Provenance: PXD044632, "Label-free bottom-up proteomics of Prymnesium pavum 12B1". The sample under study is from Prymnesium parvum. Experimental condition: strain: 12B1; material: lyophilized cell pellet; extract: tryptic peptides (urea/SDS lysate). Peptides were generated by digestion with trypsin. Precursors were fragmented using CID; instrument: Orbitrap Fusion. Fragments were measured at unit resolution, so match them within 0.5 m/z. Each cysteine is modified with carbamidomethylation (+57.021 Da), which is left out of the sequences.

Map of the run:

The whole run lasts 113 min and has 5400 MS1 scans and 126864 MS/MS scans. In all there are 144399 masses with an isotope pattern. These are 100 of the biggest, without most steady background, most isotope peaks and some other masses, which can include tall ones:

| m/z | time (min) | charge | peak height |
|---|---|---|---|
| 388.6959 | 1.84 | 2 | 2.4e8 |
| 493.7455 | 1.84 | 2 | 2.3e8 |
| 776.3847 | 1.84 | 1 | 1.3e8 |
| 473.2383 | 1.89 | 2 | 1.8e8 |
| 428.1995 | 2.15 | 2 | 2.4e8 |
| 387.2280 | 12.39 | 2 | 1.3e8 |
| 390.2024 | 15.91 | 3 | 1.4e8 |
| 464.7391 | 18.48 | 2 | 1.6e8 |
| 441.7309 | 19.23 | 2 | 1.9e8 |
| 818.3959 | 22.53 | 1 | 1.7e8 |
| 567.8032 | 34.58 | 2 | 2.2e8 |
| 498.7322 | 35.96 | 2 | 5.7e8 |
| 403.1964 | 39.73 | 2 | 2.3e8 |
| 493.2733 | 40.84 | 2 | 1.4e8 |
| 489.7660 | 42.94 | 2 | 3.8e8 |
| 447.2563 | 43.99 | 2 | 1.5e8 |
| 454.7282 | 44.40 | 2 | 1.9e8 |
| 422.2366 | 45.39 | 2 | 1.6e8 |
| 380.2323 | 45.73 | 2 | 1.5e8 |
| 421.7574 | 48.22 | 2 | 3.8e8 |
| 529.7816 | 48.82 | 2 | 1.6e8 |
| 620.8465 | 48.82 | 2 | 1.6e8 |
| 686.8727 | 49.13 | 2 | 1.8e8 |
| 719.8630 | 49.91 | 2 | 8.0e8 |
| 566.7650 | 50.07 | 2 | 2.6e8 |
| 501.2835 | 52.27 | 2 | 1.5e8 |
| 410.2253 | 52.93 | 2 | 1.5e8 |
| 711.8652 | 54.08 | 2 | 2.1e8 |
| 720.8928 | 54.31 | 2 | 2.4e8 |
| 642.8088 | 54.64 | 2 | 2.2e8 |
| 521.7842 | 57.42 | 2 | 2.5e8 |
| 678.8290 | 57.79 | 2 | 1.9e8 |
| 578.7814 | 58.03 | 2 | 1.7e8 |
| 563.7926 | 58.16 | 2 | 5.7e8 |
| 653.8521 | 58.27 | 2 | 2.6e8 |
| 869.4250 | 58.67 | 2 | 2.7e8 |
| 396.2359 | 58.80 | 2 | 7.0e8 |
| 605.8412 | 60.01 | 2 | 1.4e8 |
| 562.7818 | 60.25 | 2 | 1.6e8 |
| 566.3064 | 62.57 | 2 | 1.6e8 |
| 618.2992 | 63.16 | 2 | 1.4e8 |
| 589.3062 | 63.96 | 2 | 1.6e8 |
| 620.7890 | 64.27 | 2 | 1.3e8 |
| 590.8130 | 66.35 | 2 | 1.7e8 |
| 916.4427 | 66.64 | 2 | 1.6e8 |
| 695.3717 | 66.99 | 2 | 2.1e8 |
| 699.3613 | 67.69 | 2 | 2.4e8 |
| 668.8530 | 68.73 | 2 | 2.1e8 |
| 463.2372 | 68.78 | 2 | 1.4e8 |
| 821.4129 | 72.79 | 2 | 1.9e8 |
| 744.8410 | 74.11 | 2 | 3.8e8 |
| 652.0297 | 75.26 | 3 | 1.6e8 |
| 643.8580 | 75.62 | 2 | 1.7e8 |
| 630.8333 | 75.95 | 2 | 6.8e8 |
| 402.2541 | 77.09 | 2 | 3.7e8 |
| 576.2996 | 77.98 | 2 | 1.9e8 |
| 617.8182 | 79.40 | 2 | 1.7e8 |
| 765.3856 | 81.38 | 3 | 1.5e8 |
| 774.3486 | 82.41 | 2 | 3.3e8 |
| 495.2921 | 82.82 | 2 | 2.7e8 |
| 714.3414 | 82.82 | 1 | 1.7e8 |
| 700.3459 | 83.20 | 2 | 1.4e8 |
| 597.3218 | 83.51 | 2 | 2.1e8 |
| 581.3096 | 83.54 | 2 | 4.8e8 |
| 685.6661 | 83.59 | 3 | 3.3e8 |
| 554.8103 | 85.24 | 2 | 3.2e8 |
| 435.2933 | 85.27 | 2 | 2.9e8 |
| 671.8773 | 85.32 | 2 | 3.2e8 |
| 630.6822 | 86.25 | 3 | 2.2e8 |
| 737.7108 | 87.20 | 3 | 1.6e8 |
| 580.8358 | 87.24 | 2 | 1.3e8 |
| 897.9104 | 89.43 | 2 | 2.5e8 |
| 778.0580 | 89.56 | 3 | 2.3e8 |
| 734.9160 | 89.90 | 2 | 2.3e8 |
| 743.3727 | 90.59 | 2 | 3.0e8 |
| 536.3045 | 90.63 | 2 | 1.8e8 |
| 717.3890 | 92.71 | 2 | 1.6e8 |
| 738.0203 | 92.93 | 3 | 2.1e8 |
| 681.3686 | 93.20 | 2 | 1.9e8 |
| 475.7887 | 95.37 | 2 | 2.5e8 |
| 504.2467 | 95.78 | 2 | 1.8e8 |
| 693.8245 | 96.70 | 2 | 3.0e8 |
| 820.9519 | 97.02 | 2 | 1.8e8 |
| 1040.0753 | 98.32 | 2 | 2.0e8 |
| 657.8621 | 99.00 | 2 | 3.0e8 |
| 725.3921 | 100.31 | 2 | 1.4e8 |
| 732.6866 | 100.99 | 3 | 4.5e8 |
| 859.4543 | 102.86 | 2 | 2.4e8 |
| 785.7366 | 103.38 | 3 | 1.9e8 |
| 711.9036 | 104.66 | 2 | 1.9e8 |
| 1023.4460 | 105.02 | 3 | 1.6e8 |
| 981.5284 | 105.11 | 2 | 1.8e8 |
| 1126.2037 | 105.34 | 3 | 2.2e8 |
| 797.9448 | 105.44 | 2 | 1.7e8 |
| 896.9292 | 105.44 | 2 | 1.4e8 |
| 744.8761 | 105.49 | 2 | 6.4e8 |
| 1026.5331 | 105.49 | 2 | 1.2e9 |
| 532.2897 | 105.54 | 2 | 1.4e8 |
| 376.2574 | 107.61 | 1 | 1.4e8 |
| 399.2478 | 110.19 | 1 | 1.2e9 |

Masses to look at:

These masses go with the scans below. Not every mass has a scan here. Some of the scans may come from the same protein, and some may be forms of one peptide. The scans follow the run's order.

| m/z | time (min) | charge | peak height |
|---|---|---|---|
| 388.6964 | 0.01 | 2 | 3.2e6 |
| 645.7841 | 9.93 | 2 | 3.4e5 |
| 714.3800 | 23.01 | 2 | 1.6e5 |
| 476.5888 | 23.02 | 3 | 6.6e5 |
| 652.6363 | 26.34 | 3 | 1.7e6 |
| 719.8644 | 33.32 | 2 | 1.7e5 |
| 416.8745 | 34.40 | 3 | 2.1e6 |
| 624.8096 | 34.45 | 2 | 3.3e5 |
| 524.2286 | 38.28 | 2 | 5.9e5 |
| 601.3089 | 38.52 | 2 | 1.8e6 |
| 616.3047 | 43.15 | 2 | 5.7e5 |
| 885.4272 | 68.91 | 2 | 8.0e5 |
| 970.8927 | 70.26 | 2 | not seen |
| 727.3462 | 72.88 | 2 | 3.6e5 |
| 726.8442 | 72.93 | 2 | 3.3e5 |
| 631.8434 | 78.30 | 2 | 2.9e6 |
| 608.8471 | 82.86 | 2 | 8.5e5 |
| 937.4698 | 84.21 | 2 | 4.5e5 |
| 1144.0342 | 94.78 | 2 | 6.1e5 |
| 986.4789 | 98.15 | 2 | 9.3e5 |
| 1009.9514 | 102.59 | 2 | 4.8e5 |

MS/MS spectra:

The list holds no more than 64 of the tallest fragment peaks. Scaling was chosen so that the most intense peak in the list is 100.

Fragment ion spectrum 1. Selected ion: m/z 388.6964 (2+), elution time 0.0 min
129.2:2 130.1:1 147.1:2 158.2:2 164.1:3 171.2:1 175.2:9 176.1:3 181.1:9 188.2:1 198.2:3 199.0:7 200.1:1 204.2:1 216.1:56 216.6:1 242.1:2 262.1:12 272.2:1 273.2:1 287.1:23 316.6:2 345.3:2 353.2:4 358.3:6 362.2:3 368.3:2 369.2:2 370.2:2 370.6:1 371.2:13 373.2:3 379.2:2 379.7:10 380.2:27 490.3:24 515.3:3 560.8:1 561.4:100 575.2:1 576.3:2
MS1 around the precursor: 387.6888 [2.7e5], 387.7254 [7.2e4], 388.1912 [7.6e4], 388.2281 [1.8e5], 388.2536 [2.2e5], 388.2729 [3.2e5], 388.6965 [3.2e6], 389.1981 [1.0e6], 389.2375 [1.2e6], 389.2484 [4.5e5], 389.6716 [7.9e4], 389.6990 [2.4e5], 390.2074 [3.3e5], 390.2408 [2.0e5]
Fragment matches: -
Rank 1: none found

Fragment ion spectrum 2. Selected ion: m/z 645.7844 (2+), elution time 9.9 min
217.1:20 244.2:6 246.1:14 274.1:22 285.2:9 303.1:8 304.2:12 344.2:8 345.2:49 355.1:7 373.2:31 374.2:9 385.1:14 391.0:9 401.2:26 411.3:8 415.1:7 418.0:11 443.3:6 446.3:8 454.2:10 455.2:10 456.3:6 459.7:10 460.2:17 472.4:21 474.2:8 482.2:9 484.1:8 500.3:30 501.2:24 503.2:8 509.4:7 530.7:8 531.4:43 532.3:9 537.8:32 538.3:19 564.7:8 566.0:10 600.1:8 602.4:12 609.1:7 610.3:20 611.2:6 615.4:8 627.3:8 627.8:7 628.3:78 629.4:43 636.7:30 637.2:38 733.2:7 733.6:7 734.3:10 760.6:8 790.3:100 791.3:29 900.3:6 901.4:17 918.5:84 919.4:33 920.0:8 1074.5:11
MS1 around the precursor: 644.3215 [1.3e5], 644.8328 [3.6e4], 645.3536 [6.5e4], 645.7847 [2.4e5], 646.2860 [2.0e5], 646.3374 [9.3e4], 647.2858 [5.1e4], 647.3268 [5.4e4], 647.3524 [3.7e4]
Fragment matches: 303.1 (y3 +GAR); 474.2 (y6 +GGG); 531.4 (y7 +G); 733.2 (y9 +SD); 790.3 (y10 +G); 918.5 (y11 +Q); 459.7 (y11 2+); 509.4 (y12 2+ +V); 1074.5 (y13 +G); 537.8 (y13 2+); 602.4 (y14 2+ +E); 217.1 (b2 +SE); 274.1 (b3 +G); 373.2 (b4 +V); 501.2 (b5 +Q); 285.2 (y3-H2O); 901.4 (y11-NH3); 500.3 (y12-H2O 2+); 355.1 (b4-H2O); 484.1 (b5-NH3); 627.3 (b7-H2O); 345.2 (a4); 246.1 (y2 or a3); 637.2 (prec-H2O 2+); 374.2 (b4 isotope); 532.3 (y7 isotope); 791.3 (y10 isotope); 919.4 (y11 isotope)
Rank 1: SEGVQGSDGGGGGAR
How sure: confident

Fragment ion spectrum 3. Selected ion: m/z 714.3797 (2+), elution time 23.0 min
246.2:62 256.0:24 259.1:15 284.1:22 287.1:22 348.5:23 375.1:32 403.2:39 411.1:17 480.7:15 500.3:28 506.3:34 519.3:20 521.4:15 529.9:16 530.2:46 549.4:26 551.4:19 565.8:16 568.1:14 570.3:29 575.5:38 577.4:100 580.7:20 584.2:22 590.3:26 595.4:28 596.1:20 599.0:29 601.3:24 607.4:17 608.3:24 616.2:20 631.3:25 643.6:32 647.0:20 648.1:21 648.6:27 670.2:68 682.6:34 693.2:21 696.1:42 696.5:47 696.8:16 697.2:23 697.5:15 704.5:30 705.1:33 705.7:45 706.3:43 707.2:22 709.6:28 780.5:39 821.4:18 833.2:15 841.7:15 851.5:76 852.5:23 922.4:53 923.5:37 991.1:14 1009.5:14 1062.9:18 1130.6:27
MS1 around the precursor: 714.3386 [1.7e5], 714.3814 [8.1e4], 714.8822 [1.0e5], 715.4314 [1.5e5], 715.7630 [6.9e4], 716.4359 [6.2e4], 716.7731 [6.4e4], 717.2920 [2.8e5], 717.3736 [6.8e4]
Fragment matches: 521.4 (y5); 608.3 (y6 +S); 709.6 (y7 +T); 780.5 (y8 +A); 851.5 (y9 +A); 922.4 (y10 +A); 530.2 (y11 2+ +H); 1130.6 (y12 +A); 601.3 (y13 2+ +A); 506.3 (b5); 577.4 (b6 +A); 648.6 (b7 +A); 590.3 (y6-H2O); 549.4 (a6); 705.7 (prec-H2O 2+); 706.3 (prec-NH3 2+); 852.5 (y9 isotope); 923.5 (y10 isotope)
Rank 1: LIAAHAAATSTASSR
How sure: confident

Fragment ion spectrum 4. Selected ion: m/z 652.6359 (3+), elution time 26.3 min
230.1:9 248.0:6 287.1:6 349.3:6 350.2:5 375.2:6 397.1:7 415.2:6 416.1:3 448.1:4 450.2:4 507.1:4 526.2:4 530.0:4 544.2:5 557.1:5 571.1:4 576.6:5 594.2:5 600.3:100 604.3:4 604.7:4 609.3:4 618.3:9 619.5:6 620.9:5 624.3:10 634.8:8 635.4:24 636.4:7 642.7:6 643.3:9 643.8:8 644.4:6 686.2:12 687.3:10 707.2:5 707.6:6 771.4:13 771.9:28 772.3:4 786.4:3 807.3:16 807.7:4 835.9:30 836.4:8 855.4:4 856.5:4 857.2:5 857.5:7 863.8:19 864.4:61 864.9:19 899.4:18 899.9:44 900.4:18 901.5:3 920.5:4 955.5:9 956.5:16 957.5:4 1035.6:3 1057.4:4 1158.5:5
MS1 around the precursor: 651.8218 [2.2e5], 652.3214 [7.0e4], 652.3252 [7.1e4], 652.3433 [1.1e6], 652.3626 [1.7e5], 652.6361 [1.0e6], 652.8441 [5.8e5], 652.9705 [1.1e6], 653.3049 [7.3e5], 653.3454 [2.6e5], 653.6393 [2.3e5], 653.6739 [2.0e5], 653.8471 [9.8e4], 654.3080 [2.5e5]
Fragment matches: 771.9 (y16 2+); 807.3 (y17 2+ +A); 835.9 (y18 2+ +G); 863.8 (y19 2+ +G); 899.9 (y20 2+ +A); 600.3 (y20 3+); 230.1 (b3 +SAA); 287.1 (b4 +G); 415.2 (b6 +GA); 544.2 (b7 +E); 836.4 (y9-NH3); 397.1 (b6-H2O); 526.2 (b7-H2O)
Rank 1: SAAGGAEQSTAATGAADSAHPK
How sure: probable

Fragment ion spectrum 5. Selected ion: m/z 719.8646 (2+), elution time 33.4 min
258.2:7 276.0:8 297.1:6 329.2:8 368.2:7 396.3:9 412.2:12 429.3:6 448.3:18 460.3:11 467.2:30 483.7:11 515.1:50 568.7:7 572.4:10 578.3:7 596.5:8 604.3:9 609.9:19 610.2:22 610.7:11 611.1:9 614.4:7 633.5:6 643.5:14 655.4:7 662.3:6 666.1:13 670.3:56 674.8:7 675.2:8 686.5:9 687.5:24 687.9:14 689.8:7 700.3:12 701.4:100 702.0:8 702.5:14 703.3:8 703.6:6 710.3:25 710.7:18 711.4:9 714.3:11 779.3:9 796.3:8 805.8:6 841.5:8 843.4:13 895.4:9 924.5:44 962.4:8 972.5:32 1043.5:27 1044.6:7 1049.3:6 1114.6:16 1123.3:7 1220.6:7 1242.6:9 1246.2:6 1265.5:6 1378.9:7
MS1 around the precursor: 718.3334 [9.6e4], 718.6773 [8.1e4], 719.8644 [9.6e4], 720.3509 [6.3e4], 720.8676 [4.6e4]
Fragment matches: 276.0 (y2 +TR); 515.1 (y5 +PAA); 643.5 (y6 +Q); 714.3 (y7 +A); 843.4 (y8 +E); 972.5 (y9 +E); 1043.5 (y10 +A); 1114.6 (y11 +A); 1242.6 (y12 +Q); 670.3 (y13 2+ +P); 396.3 (b4); 467.2 (b5 +A); 596.5 (b6 +E); 796.3 (b8 +EA); 924.5 (b9 +Q); 258.2 (y2-H2O); 329.2 (y3-H2O); 578.3 (b6-H2O); 779.3 (b8-NH3); 297.1 (a3); 368.2 (a4); 710.7 (prec-H2O 2+); 1044.6 (y10 isotope)
Rank 1: VPQAAEEAQPAATR
How sure: confident

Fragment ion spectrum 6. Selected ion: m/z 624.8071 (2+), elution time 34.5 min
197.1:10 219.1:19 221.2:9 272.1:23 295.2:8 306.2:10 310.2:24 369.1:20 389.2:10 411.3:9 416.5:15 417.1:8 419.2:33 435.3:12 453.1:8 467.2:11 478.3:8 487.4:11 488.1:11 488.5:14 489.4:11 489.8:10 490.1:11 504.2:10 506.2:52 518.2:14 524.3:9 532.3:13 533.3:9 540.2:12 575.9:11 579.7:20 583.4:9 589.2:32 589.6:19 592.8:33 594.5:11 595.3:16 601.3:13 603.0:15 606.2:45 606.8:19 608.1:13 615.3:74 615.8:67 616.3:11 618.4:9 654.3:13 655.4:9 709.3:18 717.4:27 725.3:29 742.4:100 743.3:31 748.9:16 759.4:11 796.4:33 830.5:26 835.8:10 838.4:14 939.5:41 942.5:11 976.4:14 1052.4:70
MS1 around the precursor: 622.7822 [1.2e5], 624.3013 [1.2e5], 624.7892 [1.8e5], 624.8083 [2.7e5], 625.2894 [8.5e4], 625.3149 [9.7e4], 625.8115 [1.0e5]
Fragment matches: 306.2 (y2 +MR); 583.4 (y4 +NY); 654.3 (y5 +A); 725.3 (y6 +A); 796.4 (y7 +A); 467.2 (y8 2+ +H); 453.1 (b4); 524.3 (b5 +A); 595.3 (b6 +A); 197.1 (b2-H2O); 435.3 (b4-H2O); 615.3 (prec-H2O 2+)
Rank 1: LTTHAAANYMR
How sure: probable

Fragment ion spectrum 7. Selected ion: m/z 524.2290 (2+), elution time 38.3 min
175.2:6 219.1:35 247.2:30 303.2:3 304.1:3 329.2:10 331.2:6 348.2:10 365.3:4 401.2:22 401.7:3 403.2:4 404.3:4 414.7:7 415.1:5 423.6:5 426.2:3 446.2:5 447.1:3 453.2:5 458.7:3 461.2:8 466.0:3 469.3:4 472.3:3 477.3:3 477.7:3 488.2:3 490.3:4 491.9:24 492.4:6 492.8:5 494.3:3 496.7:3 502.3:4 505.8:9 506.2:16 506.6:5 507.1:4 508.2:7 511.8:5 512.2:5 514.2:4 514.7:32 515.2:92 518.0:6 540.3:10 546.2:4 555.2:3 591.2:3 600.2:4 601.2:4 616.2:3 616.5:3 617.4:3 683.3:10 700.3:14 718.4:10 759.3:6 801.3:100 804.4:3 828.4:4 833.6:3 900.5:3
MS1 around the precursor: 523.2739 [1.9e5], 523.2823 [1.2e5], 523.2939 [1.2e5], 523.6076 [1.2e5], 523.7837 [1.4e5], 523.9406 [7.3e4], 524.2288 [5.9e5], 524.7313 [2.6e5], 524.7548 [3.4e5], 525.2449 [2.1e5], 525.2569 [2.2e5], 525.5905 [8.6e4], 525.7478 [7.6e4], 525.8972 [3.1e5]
Fragment matches: 175.2 (y1 +R); 453.2 (y3 +YD); 540.3 (y4 +S); 700.3 (y5 +C); 801.3 (y6 +T); 401.2 (y6 2+); 247.2 (b2 +FV); 348.2 (b3 +T); 683.3 (y5-NH3); 490.3 (b4-H2O); 219.1 (a2); 515.2 (prec-H2O 2+)
Rank 1: FVTCSYDR
How sure: confident

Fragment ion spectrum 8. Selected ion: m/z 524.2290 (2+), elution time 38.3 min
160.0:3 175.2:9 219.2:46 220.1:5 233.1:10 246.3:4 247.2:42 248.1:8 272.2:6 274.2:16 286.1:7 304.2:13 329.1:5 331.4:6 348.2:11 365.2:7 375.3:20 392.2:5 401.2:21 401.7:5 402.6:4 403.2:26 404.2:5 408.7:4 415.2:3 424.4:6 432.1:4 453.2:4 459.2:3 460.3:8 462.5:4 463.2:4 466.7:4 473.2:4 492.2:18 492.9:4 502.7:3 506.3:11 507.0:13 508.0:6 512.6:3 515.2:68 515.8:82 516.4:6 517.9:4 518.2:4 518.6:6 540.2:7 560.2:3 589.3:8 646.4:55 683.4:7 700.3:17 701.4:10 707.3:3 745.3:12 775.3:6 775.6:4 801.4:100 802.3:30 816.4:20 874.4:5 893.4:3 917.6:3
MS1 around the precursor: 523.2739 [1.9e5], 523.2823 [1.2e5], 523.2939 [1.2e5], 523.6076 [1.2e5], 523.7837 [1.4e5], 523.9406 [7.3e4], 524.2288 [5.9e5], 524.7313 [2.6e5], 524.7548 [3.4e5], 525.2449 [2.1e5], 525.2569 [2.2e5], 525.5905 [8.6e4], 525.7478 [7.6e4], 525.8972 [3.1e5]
The same precursor as scan 7 and at about the same time. Recurring here: that scan's b2, b3, y1, y3, y4, y5, y6 and y6 2+.
Fragment matches: 175.2 (y1 +R); 453.2 (y3 +YD); 540.2 (y4 +S); 700.3 (y5 +C); 801.4 (y6 +T); 401.2 (y6 2+); 247.2 (b2 +FV); 348.2 (b3 +T); 272.2 (y2-H2O); 219.2 (a2); 515.2 (prec-H2O 2+); 701.4 (y5 isotope); 802.3 (y6 isotope)
Rank 1: FVTCSYDR
How sure: probable

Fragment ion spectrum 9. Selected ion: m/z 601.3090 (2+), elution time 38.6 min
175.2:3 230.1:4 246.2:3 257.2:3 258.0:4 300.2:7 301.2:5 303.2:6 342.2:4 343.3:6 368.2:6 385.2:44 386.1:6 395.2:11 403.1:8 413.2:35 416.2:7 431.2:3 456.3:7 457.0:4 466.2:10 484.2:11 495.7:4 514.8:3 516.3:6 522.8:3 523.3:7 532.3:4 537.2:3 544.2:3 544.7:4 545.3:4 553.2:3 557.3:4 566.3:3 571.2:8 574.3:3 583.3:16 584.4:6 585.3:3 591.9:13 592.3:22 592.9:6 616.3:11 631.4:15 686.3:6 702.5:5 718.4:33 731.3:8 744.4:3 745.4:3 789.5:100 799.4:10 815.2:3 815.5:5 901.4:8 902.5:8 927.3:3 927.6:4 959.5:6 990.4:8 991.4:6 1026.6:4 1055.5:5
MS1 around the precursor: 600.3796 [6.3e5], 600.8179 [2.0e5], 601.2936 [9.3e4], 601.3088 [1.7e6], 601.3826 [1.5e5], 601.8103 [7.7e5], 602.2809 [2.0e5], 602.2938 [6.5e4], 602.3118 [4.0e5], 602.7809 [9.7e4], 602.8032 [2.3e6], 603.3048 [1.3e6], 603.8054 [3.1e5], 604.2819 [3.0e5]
Fragment matches: 175.2 (y1 +R); 303.2 (y2 +Q); 431.2 (y3 +Q); 532.3 (y4 +T); 631.4 (y5 +V); 702.5 (y6 +A); 815.5 (y7 +L); 258.0 (b3 +AGE); 571.2 (b6 +ELA); 413.2 (y3-H2O); 927.6 (y8-NH3); 1055.5 (y9-H2O); 553.2 (b6-H2O); 230.1 (a3); 592.3 (prec-H2O 2+)
Rank 1: AGEELAVTQQR
How sure: confident

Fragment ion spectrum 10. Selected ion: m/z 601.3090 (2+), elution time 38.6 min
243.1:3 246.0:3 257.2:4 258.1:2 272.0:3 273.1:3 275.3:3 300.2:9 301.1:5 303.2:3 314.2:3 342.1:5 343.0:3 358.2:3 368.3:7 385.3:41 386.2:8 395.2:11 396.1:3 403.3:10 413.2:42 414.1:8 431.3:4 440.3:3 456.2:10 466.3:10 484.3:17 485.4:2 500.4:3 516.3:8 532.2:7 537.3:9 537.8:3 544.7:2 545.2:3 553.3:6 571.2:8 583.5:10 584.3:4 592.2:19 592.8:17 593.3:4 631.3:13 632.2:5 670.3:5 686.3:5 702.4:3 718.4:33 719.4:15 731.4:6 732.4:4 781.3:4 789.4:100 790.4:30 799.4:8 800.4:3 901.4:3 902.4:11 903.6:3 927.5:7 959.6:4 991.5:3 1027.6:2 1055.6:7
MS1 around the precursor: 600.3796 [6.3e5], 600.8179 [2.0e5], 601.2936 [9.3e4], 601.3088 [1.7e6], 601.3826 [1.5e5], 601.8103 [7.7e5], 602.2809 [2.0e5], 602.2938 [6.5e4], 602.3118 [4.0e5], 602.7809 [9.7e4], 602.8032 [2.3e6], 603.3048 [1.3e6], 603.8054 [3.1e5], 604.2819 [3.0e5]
The same precursor as scan 9 and at about the same time. The peaks in common include that scan's b6, y2, y3, y4, y5 and y6.
Fragment matches: 303.2 (y2 +QR); 431.3 (y3 +Q); 532.2 (y4 +T); 631.3 (y5 +V); 702.4 (y6 +A); 537.3 (y9 2+ +EEL); 500.4 (b5); 571.2 (b6 +A); 670.3 (b7 +V); 1027.6 (b10 +TQQ); 413.2 (y3-H2O); 927.5 (y8-NH3); 1055.6 (y9-H2O); 553.3 (b6-H2O); 592.2 (prec-H2O 2+); 632.2 (y5 isotope)
Rank 1: AGEELAVTQQR
How sure: confident

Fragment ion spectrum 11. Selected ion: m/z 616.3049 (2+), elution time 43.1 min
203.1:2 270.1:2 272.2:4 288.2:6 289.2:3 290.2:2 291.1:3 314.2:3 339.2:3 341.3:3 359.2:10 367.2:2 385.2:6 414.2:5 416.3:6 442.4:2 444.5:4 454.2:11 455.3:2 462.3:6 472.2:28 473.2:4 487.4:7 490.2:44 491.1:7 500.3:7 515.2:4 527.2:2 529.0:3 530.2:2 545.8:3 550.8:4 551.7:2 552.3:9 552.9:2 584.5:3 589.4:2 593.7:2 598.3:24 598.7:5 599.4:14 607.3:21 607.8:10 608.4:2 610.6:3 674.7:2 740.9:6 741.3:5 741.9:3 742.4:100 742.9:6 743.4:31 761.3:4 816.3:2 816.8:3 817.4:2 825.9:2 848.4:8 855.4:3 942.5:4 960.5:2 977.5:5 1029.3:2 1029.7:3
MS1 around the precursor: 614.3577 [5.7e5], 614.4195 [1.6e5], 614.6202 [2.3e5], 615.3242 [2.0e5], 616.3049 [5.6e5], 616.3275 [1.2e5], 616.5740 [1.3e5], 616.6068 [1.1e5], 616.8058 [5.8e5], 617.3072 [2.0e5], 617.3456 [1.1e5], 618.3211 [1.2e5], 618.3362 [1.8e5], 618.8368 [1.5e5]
Fragment matches: 416.3 (y4); 487.4 (y5 +A); 742.4 (y8 +PSA); 550.8 (y12 2+); 203.1 (b2 +MA); 490.2 (b5 +SSL); 816.3 (b9); 960.5 (b11 +GS); 341.3 (y3-H2O); 472.2 (b5-H2O); 855.4 (b10-H2O); 462.3 (a5); 359.2 (y3 or b4-H2O); 607.3 (prec-H2O 2+); 473.2 (b5-H2O isotope); 491.1 (b5 isotope)
Rank 1: MASSLPSAAGSPR
How sure: confident

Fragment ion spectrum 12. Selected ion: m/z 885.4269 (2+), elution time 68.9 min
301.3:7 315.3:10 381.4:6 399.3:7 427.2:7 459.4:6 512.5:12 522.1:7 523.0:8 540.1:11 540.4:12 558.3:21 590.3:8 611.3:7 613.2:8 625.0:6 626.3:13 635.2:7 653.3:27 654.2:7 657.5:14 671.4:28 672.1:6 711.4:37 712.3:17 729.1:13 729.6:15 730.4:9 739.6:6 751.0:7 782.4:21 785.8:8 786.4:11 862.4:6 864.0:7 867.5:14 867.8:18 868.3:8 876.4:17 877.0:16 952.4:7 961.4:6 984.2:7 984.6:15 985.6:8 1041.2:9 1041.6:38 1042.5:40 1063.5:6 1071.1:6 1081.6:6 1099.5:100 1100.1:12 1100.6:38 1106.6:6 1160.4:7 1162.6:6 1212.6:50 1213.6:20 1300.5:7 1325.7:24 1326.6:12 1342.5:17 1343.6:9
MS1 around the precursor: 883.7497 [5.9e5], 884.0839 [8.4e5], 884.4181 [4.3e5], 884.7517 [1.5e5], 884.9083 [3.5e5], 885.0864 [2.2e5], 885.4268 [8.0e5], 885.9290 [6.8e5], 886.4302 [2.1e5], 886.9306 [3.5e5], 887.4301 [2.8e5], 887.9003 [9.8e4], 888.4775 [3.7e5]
Fragment matches: 381.4 (y3 +YAK); 711.4 (y7); 782.4 (y8 +A); 984.6 (y10 +TT); 1099.5 (y11 +D); 1212.6 (y12 +I); 1325.7 (y13 +L); 558.3 (b7); 671.4 (b8 +I); 786.4 (b9 +D); 1160.4 (b13); 1081.6 (y11-H2O); 427.2 (b6-H2O); 653.3 (b8-H2O); 1041.6 (b12-H2O); 1300.5 (b15-H2O); 876.4 (prec-H2O 2+); 654.2 (b8-H2O isotope); 712.3 (y7 isotope); 985.6 (y10 isotope); 1213.6 (y12 isotope); 1326.6 (y13 isotope)
Rank 1: GSGGGELIDTTATSAAYAK
How sure: confident

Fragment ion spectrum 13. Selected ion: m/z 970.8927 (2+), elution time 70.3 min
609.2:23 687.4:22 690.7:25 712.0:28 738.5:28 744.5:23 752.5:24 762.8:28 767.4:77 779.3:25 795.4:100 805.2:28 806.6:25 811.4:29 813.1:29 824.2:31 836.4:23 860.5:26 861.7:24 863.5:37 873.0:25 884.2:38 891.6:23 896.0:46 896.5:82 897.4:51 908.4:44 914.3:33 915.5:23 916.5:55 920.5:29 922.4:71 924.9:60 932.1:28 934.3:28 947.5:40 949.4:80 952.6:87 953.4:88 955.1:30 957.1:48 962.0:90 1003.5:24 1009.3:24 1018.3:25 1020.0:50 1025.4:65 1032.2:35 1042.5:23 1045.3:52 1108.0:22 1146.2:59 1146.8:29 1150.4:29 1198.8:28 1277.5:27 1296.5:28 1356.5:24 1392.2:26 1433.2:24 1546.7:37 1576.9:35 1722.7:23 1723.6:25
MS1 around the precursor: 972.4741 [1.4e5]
Fragment matches: 609.2 (y6); 738.5 (y7 +E); 795.4 (y8 +G); 896.5 (y9 +T); 1025.4 (y10 +E); 744.5 (b7); 916.5 (b9 +TA); 1045.3 (b10 +E); 1722.7 (b17); 962.0 (prec-H2O 2+); 897.4 (y9 isotope); 1723.6 (b17 isotope)
Rank 1: ESAPEETTAETGEDGAFAE
How sure: probable

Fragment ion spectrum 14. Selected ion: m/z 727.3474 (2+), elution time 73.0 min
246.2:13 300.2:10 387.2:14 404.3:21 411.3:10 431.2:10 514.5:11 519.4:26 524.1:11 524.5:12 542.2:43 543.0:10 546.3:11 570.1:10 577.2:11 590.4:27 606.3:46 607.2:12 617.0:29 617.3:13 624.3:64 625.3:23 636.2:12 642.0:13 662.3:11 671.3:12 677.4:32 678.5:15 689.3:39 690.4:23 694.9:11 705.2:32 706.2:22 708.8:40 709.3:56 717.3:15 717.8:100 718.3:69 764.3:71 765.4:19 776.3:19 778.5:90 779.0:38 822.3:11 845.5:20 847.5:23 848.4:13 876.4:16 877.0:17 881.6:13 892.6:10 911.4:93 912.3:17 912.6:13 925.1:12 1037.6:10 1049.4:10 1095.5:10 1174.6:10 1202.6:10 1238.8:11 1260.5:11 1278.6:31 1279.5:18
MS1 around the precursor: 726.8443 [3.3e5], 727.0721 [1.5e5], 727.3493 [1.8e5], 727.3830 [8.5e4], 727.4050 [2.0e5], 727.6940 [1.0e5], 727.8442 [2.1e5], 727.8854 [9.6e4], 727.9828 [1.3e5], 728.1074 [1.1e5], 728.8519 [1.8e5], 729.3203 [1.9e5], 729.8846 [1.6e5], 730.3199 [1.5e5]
Fragment matches: 246.2 (y2 +AR); 404.3 (y4 +SA); 519.4 (y5 +D); 606.3 (y6 +S); 677.4 (y7 +A); 764.3 (y8 +S); 911.4 (y9 +F); 1095.5 (y11 +AL); 662.3 (y13 2+ +VE); 542.2 (b5); 689.3 (b6 +F); 776.3 (b7 +S); 847.5 (b8 +A); 1049.4 (b10 +SD); 1278.6 (b13 +SAA); 300.2 (y3-NH3); 387.2 (y4-NH3); 671.3 (b6-H2O); 1260.5 (b13-H2O); 717.8 (prec-H2O 2+); 607.2 (y6 isotope); 678.5 (y7 isotope); 690.4 (b6 isotope); 765.4 (y8 isotope); 848.4 (b8 isotope); 912.3 (y9 isotope); 1279.5 (b13 isotope)
Rank 1: EVEALFSASDSAAR picked at isotope +1
How sure: confident

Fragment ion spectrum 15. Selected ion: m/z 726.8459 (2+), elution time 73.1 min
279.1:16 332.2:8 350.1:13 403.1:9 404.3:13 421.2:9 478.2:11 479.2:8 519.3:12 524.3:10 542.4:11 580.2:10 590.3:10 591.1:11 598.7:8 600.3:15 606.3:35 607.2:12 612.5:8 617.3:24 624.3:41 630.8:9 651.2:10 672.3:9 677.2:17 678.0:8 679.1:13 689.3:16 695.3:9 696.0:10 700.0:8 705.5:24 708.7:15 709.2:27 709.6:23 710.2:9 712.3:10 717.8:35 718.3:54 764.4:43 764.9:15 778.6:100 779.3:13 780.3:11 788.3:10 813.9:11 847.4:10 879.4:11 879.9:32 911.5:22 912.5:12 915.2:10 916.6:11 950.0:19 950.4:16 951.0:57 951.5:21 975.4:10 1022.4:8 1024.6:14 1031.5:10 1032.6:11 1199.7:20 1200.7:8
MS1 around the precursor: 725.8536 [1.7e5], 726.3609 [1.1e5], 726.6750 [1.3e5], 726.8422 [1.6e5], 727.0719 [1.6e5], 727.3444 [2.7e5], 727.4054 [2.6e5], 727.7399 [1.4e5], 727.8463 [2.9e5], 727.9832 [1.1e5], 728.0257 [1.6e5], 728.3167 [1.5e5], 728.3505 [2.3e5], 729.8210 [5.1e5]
Fragment matches: 404.3 (y4); 519.3 (y5 +D); 606.3 (y6 +S); 677.2 (y7 +A); 764.4 (y8 +S); 911.5 (y9 +F); 1024.6 (y10 +L); 542.4 (b5); 689.3 (b6 +F); 847.4 (b8 +SA); 524.3 (b5-H2O); 1031.5 (b10-H2O); 718.3 (prec-H2O 2+); 607.2 (y6 isotope); 912.5 (y9 isotope)
Rank 1: EVEALFSASDSAAR
How sure: confident

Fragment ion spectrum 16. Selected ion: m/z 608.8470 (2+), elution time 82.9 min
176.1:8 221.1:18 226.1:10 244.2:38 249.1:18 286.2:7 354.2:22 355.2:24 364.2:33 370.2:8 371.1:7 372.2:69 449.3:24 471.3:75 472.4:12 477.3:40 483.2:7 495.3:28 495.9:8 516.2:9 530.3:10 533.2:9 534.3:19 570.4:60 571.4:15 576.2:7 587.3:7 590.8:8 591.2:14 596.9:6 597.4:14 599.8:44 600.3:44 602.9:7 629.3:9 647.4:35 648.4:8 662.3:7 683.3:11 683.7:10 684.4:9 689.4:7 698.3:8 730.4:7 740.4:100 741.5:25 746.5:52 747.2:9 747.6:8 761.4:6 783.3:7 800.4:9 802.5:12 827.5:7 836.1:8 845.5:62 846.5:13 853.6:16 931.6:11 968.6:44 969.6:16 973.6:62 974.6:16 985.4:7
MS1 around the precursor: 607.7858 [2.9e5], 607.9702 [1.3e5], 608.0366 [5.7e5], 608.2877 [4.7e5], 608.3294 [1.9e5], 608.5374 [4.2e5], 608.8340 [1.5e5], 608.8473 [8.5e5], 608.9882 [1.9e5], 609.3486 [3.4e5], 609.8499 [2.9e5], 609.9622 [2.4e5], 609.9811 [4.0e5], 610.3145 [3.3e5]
Fragment matches: 244.2 (y2 +PK); 372.2 (y3 +Q); 471.3 (y4 +V); 570.4 (y5 +V); 683.3 (y6 +L); 740.4 (y7 +G); 853.6 (y8 +L); 968.6 (y9 +D); 249.1 (b2 +FT); 364.2 (b3 +D); 477.3 (b4 +L); 534.3 (b5 +G); 647.4 (b6 +L); 746.5 (b7 +V); 845.5 (b8 +V); 973.6 (b9 +Q); 354.2 (y3-H2O); 355.2 (y3-NH3); 629.3 (b6-H2O); 827.5 (b8-H2O); 221.1 (a2); 449.3 (a4); 599.8 (prec-H2O 2+); 472.4 (y4 isotope); 571.4 (y5 isotope); 648.4 (b6 isotope); 741.5 (y7 isotope); 846.5 (b8 isotope); 969.6 (y9 isotope); 974.6 (b9 isotope)
Rank 1: FTDLGLVVQPK
How sure: confident

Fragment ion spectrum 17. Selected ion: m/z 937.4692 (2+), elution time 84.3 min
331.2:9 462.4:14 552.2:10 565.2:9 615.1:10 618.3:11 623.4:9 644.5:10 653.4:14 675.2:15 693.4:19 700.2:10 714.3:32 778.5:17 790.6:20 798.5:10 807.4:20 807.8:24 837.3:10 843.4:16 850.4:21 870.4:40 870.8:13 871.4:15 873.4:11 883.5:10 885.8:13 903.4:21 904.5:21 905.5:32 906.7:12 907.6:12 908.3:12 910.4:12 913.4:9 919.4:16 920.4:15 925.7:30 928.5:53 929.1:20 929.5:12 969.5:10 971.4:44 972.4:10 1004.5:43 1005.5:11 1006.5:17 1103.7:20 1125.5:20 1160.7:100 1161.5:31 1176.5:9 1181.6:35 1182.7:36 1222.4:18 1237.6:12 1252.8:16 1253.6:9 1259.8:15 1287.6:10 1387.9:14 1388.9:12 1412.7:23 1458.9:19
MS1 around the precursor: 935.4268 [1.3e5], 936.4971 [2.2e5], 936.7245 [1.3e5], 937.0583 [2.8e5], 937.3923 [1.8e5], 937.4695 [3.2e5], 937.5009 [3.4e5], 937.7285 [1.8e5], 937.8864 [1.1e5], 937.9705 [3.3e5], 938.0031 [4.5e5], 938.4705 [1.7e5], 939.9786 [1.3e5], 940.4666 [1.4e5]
Fragment matches: 971.4 (y9); 1181.6 (y11 +PI); 693.4 (b6); 903.4 (b8 +PI); 1287.6 (b12); 675.2 (b6-H2O); 928.5 (prec-H2O 2+); 972.4 (y9 isotope)
Rank 1: LDETYAPIPSAEPELTK
How sure: likely

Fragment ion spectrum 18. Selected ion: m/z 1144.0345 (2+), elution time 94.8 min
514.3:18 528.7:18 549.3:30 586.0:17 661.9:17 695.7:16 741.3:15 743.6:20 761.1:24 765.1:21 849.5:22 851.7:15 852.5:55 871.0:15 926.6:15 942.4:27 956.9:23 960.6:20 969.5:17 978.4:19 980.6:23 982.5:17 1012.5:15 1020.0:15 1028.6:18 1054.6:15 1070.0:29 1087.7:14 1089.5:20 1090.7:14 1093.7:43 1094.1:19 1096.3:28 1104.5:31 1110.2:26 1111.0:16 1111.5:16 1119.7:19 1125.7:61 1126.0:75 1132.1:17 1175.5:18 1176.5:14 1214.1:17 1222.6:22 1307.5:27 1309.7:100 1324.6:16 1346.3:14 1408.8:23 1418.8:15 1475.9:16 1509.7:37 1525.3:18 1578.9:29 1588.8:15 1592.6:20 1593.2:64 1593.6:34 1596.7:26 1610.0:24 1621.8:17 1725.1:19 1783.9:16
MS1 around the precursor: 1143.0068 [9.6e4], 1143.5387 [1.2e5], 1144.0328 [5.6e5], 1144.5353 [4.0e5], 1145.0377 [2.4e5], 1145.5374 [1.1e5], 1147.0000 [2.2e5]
Fragment matches: 852.5 (y8); 980.6 (y9 +Q); 1093.7 (y10 +L); 1222.6 (y11 +E); 1309.7 (y12 +S); 1408.8 (y13 +V); 1509.7 (y14 +T); 1596.7 (y15 +S); 1725.1 (y16 +Q); 978.4 (b10); 1783.9 (b18); 960.6 (b10-H2O); 1418.8 (b14-NH3)
Rank 1: SSLSGMQSTVSELQSSSSELSR
How sure: confident

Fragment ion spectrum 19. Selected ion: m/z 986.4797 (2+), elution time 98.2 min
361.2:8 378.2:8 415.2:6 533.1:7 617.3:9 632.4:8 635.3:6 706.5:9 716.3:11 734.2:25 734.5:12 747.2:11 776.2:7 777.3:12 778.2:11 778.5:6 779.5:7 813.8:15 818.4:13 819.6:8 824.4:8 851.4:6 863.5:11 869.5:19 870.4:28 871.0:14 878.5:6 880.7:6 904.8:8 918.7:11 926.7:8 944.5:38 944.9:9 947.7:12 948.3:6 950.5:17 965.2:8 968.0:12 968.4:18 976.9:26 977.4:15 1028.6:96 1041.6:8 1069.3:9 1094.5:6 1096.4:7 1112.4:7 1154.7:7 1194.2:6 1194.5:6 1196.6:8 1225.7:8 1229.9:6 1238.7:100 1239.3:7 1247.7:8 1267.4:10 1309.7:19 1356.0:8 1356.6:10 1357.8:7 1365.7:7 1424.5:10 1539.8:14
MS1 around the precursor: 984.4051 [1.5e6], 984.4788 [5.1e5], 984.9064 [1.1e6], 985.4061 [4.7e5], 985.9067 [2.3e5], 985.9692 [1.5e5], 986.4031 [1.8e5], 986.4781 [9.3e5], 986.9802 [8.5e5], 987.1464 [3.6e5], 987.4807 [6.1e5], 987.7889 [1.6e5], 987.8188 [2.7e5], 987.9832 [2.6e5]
Fragment matches: 361.2 (y3 +EGR); 632.4 (y6 +VDG); 747.2 (y7 +D); 818.4 (y8 +A); 1028.6 (y10 +PL); 1238.7 (y12 +PL); 1309.7 (y13 +A); 1539.8 (y15 +DD); 813.8 (y16 2+ +S); 863.5 (y17 2+ +V); 734.2 (b7); 944.5 (b9 +PL); 1041.6 (b10 +P); 1154.7 (b11 +L); 1225.7 (b12 +A); 415.2 (b4-H2O); 716.3 (b7-H2O); 635.3 (a6); 977.4 (prec-H2O 2+)
Rank 1: VFVSDDAPLPLADVDGEGR
How sure: confident

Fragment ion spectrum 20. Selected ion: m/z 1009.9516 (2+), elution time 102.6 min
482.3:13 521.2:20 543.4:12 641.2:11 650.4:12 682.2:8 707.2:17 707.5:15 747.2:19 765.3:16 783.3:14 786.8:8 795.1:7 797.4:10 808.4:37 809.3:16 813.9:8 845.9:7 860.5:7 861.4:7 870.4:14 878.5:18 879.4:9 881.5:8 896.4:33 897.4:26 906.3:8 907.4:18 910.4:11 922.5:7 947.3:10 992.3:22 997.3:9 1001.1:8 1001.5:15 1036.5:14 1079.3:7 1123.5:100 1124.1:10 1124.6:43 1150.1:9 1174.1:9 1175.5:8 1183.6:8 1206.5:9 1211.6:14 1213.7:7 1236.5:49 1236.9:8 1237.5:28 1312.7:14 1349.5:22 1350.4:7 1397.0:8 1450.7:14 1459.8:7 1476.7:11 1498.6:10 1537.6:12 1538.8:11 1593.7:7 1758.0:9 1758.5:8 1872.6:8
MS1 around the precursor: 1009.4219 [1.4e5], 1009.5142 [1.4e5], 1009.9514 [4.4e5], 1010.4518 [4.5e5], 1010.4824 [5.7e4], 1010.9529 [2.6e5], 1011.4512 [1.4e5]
Fragment matches: 521.2 (y4); 650.4 (y5 +E); 808.4 (y7 +TG); 907.4 (y8 +V); 1036.5 (y9 +E); 1123.5 (y10 +S); 1236.5 (y11 +I); 1349.5 (y12 +L); 1450.7 (y13 +T); 1537.6 (y14 +S); 482.3 (b4); 783.3 (b7 +STL); 896.4 (b8 +I); 1211.6 (b11 +SEV); 1312.7 (b12 +T); 1498.6 (b14 +GE); 765.3 (b7-H2O); 878.5 (b8-H2O); 1183.6 (a11); 1001.1 (prec-H2O 2+); 809.3 (y7 isotope); 879.4 (b8-H2O isotope); 1350.4 (y12 isotope); 1538.8 (y14 isotope)
Rank 1: TCGYSTLISEVTGECVDK
How sure: confident

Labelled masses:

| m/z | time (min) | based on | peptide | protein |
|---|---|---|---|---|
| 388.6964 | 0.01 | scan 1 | not assigned | - |
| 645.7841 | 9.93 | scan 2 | SEGVQGSDGGGGGAR | Procollagen-proline 4-dioxygenase (A0AB34I7U6) |
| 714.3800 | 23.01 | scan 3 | LIAAHAAATSTASSR | Uncharacterized protein (A0AB34J0E2) |
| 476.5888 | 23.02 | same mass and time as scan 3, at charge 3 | LIAAHAAATSTASSR | Uncharacterized protein (A0AB34J0E2) |
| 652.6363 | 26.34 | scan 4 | SAAGGAEQSTAATGAADSAHPK | Uncharacterized protein (A0AB34J338) |
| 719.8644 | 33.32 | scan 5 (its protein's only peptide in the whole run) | VPQAAEEAQPAATR | Rieske domain-containing protein (A0AB34K9F2) (rests on one peptide) |
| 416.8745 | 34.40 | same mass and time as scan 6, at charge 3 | LTTHAAANYMR | Proteasome subunit beta (A0AB34J702) |
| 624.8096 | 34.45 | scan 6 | LTTHAAANYMR | Proteasome subunit beta (A0AB34J702) |
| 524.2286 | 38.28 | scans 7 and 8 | FVTCSYDR | Pre-mRNA-processing factor 17 (A0AB34IF25) |
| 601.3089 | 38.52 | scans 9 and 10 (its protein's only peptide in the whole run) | AGEELAVTQQR | WW domain-containing protein (A0AB34IHW0) (rests on one peptide) |
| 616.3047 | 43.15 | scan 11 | MASSLPSAAGSPR | Uncharacterized protein (A0AB34J0E2) |
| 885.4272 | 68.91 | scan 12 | GSGGGELIDTTATSAAYAK | Uncharacterized protein (A0AB34J1D2) |
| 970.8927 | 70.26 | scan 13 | ESAPEETTAETGEDGAFAE | ATP-dependent Clp protease proteolytic subunit (A0AB34IJG3) |
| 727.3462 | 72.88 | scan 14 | EVEALFSASDSAAR picked at isotope +1 | Uncharacterized protein (A0AB34J1D2) |
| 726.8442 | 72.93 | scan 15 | EVEALFSASDSAAR | Uncharacterized protein (A0AB34J1D2) |
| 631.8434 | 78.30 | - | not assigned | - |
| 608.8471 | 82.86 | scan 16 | FTDLGLVVQPK | Procollagen-proline 4-dioxygenase (A0AB34I7U6) |
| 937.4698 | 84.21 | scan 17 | LDETYAPIPSAEPELTK (uncertain) | Pre-mRNA-processing factor 17 (A0AB34IF25), if the peptide is right |
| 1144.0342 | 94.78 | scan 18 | SSLSGMQSTVSELQSSSSELSR | Uncharacterized protein (A0AB34J338) |
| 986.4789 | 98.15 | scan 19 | VFVSDDAPLPLADVDGEGR | Cytochrome b5 heme-binding domain-containing protein (A0AB34ISA8) |
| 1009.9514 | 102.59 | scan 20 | TCGYSTLISEVTGECVDK | Procollagen-proline 4-dioxygenase (A0AB34I7U6) |

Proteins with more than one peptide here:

- Scans 2, 16 and 20: 3 peptides of Procollagen-proline 4-dioxygenase (AB1Y20_017205, A0AB34I7U6). These scans cover residues 108-122, 236-253 and 458-468 of its 532 residues.
- Scans 3 and 11: 2 peptides of Uncharacterized protein (AB1Y20_006466, A0AB34J0E2). These scans cover residues 285-312 of its 731 residues.
- Scans 4 and 18: 2 peptides of Uncharacterized protein (AB1Y20_005820, A0AB34J338). These scans cover residues 135-156 and 423-444 of its 456 residues.
- Scans 12, 14 and 15: 2 peptides of Uncharacterized protein (AB1Y20_006692, A0AB34J1D2). These scans cover residues 274-292 and 385-398 of its 530 residues.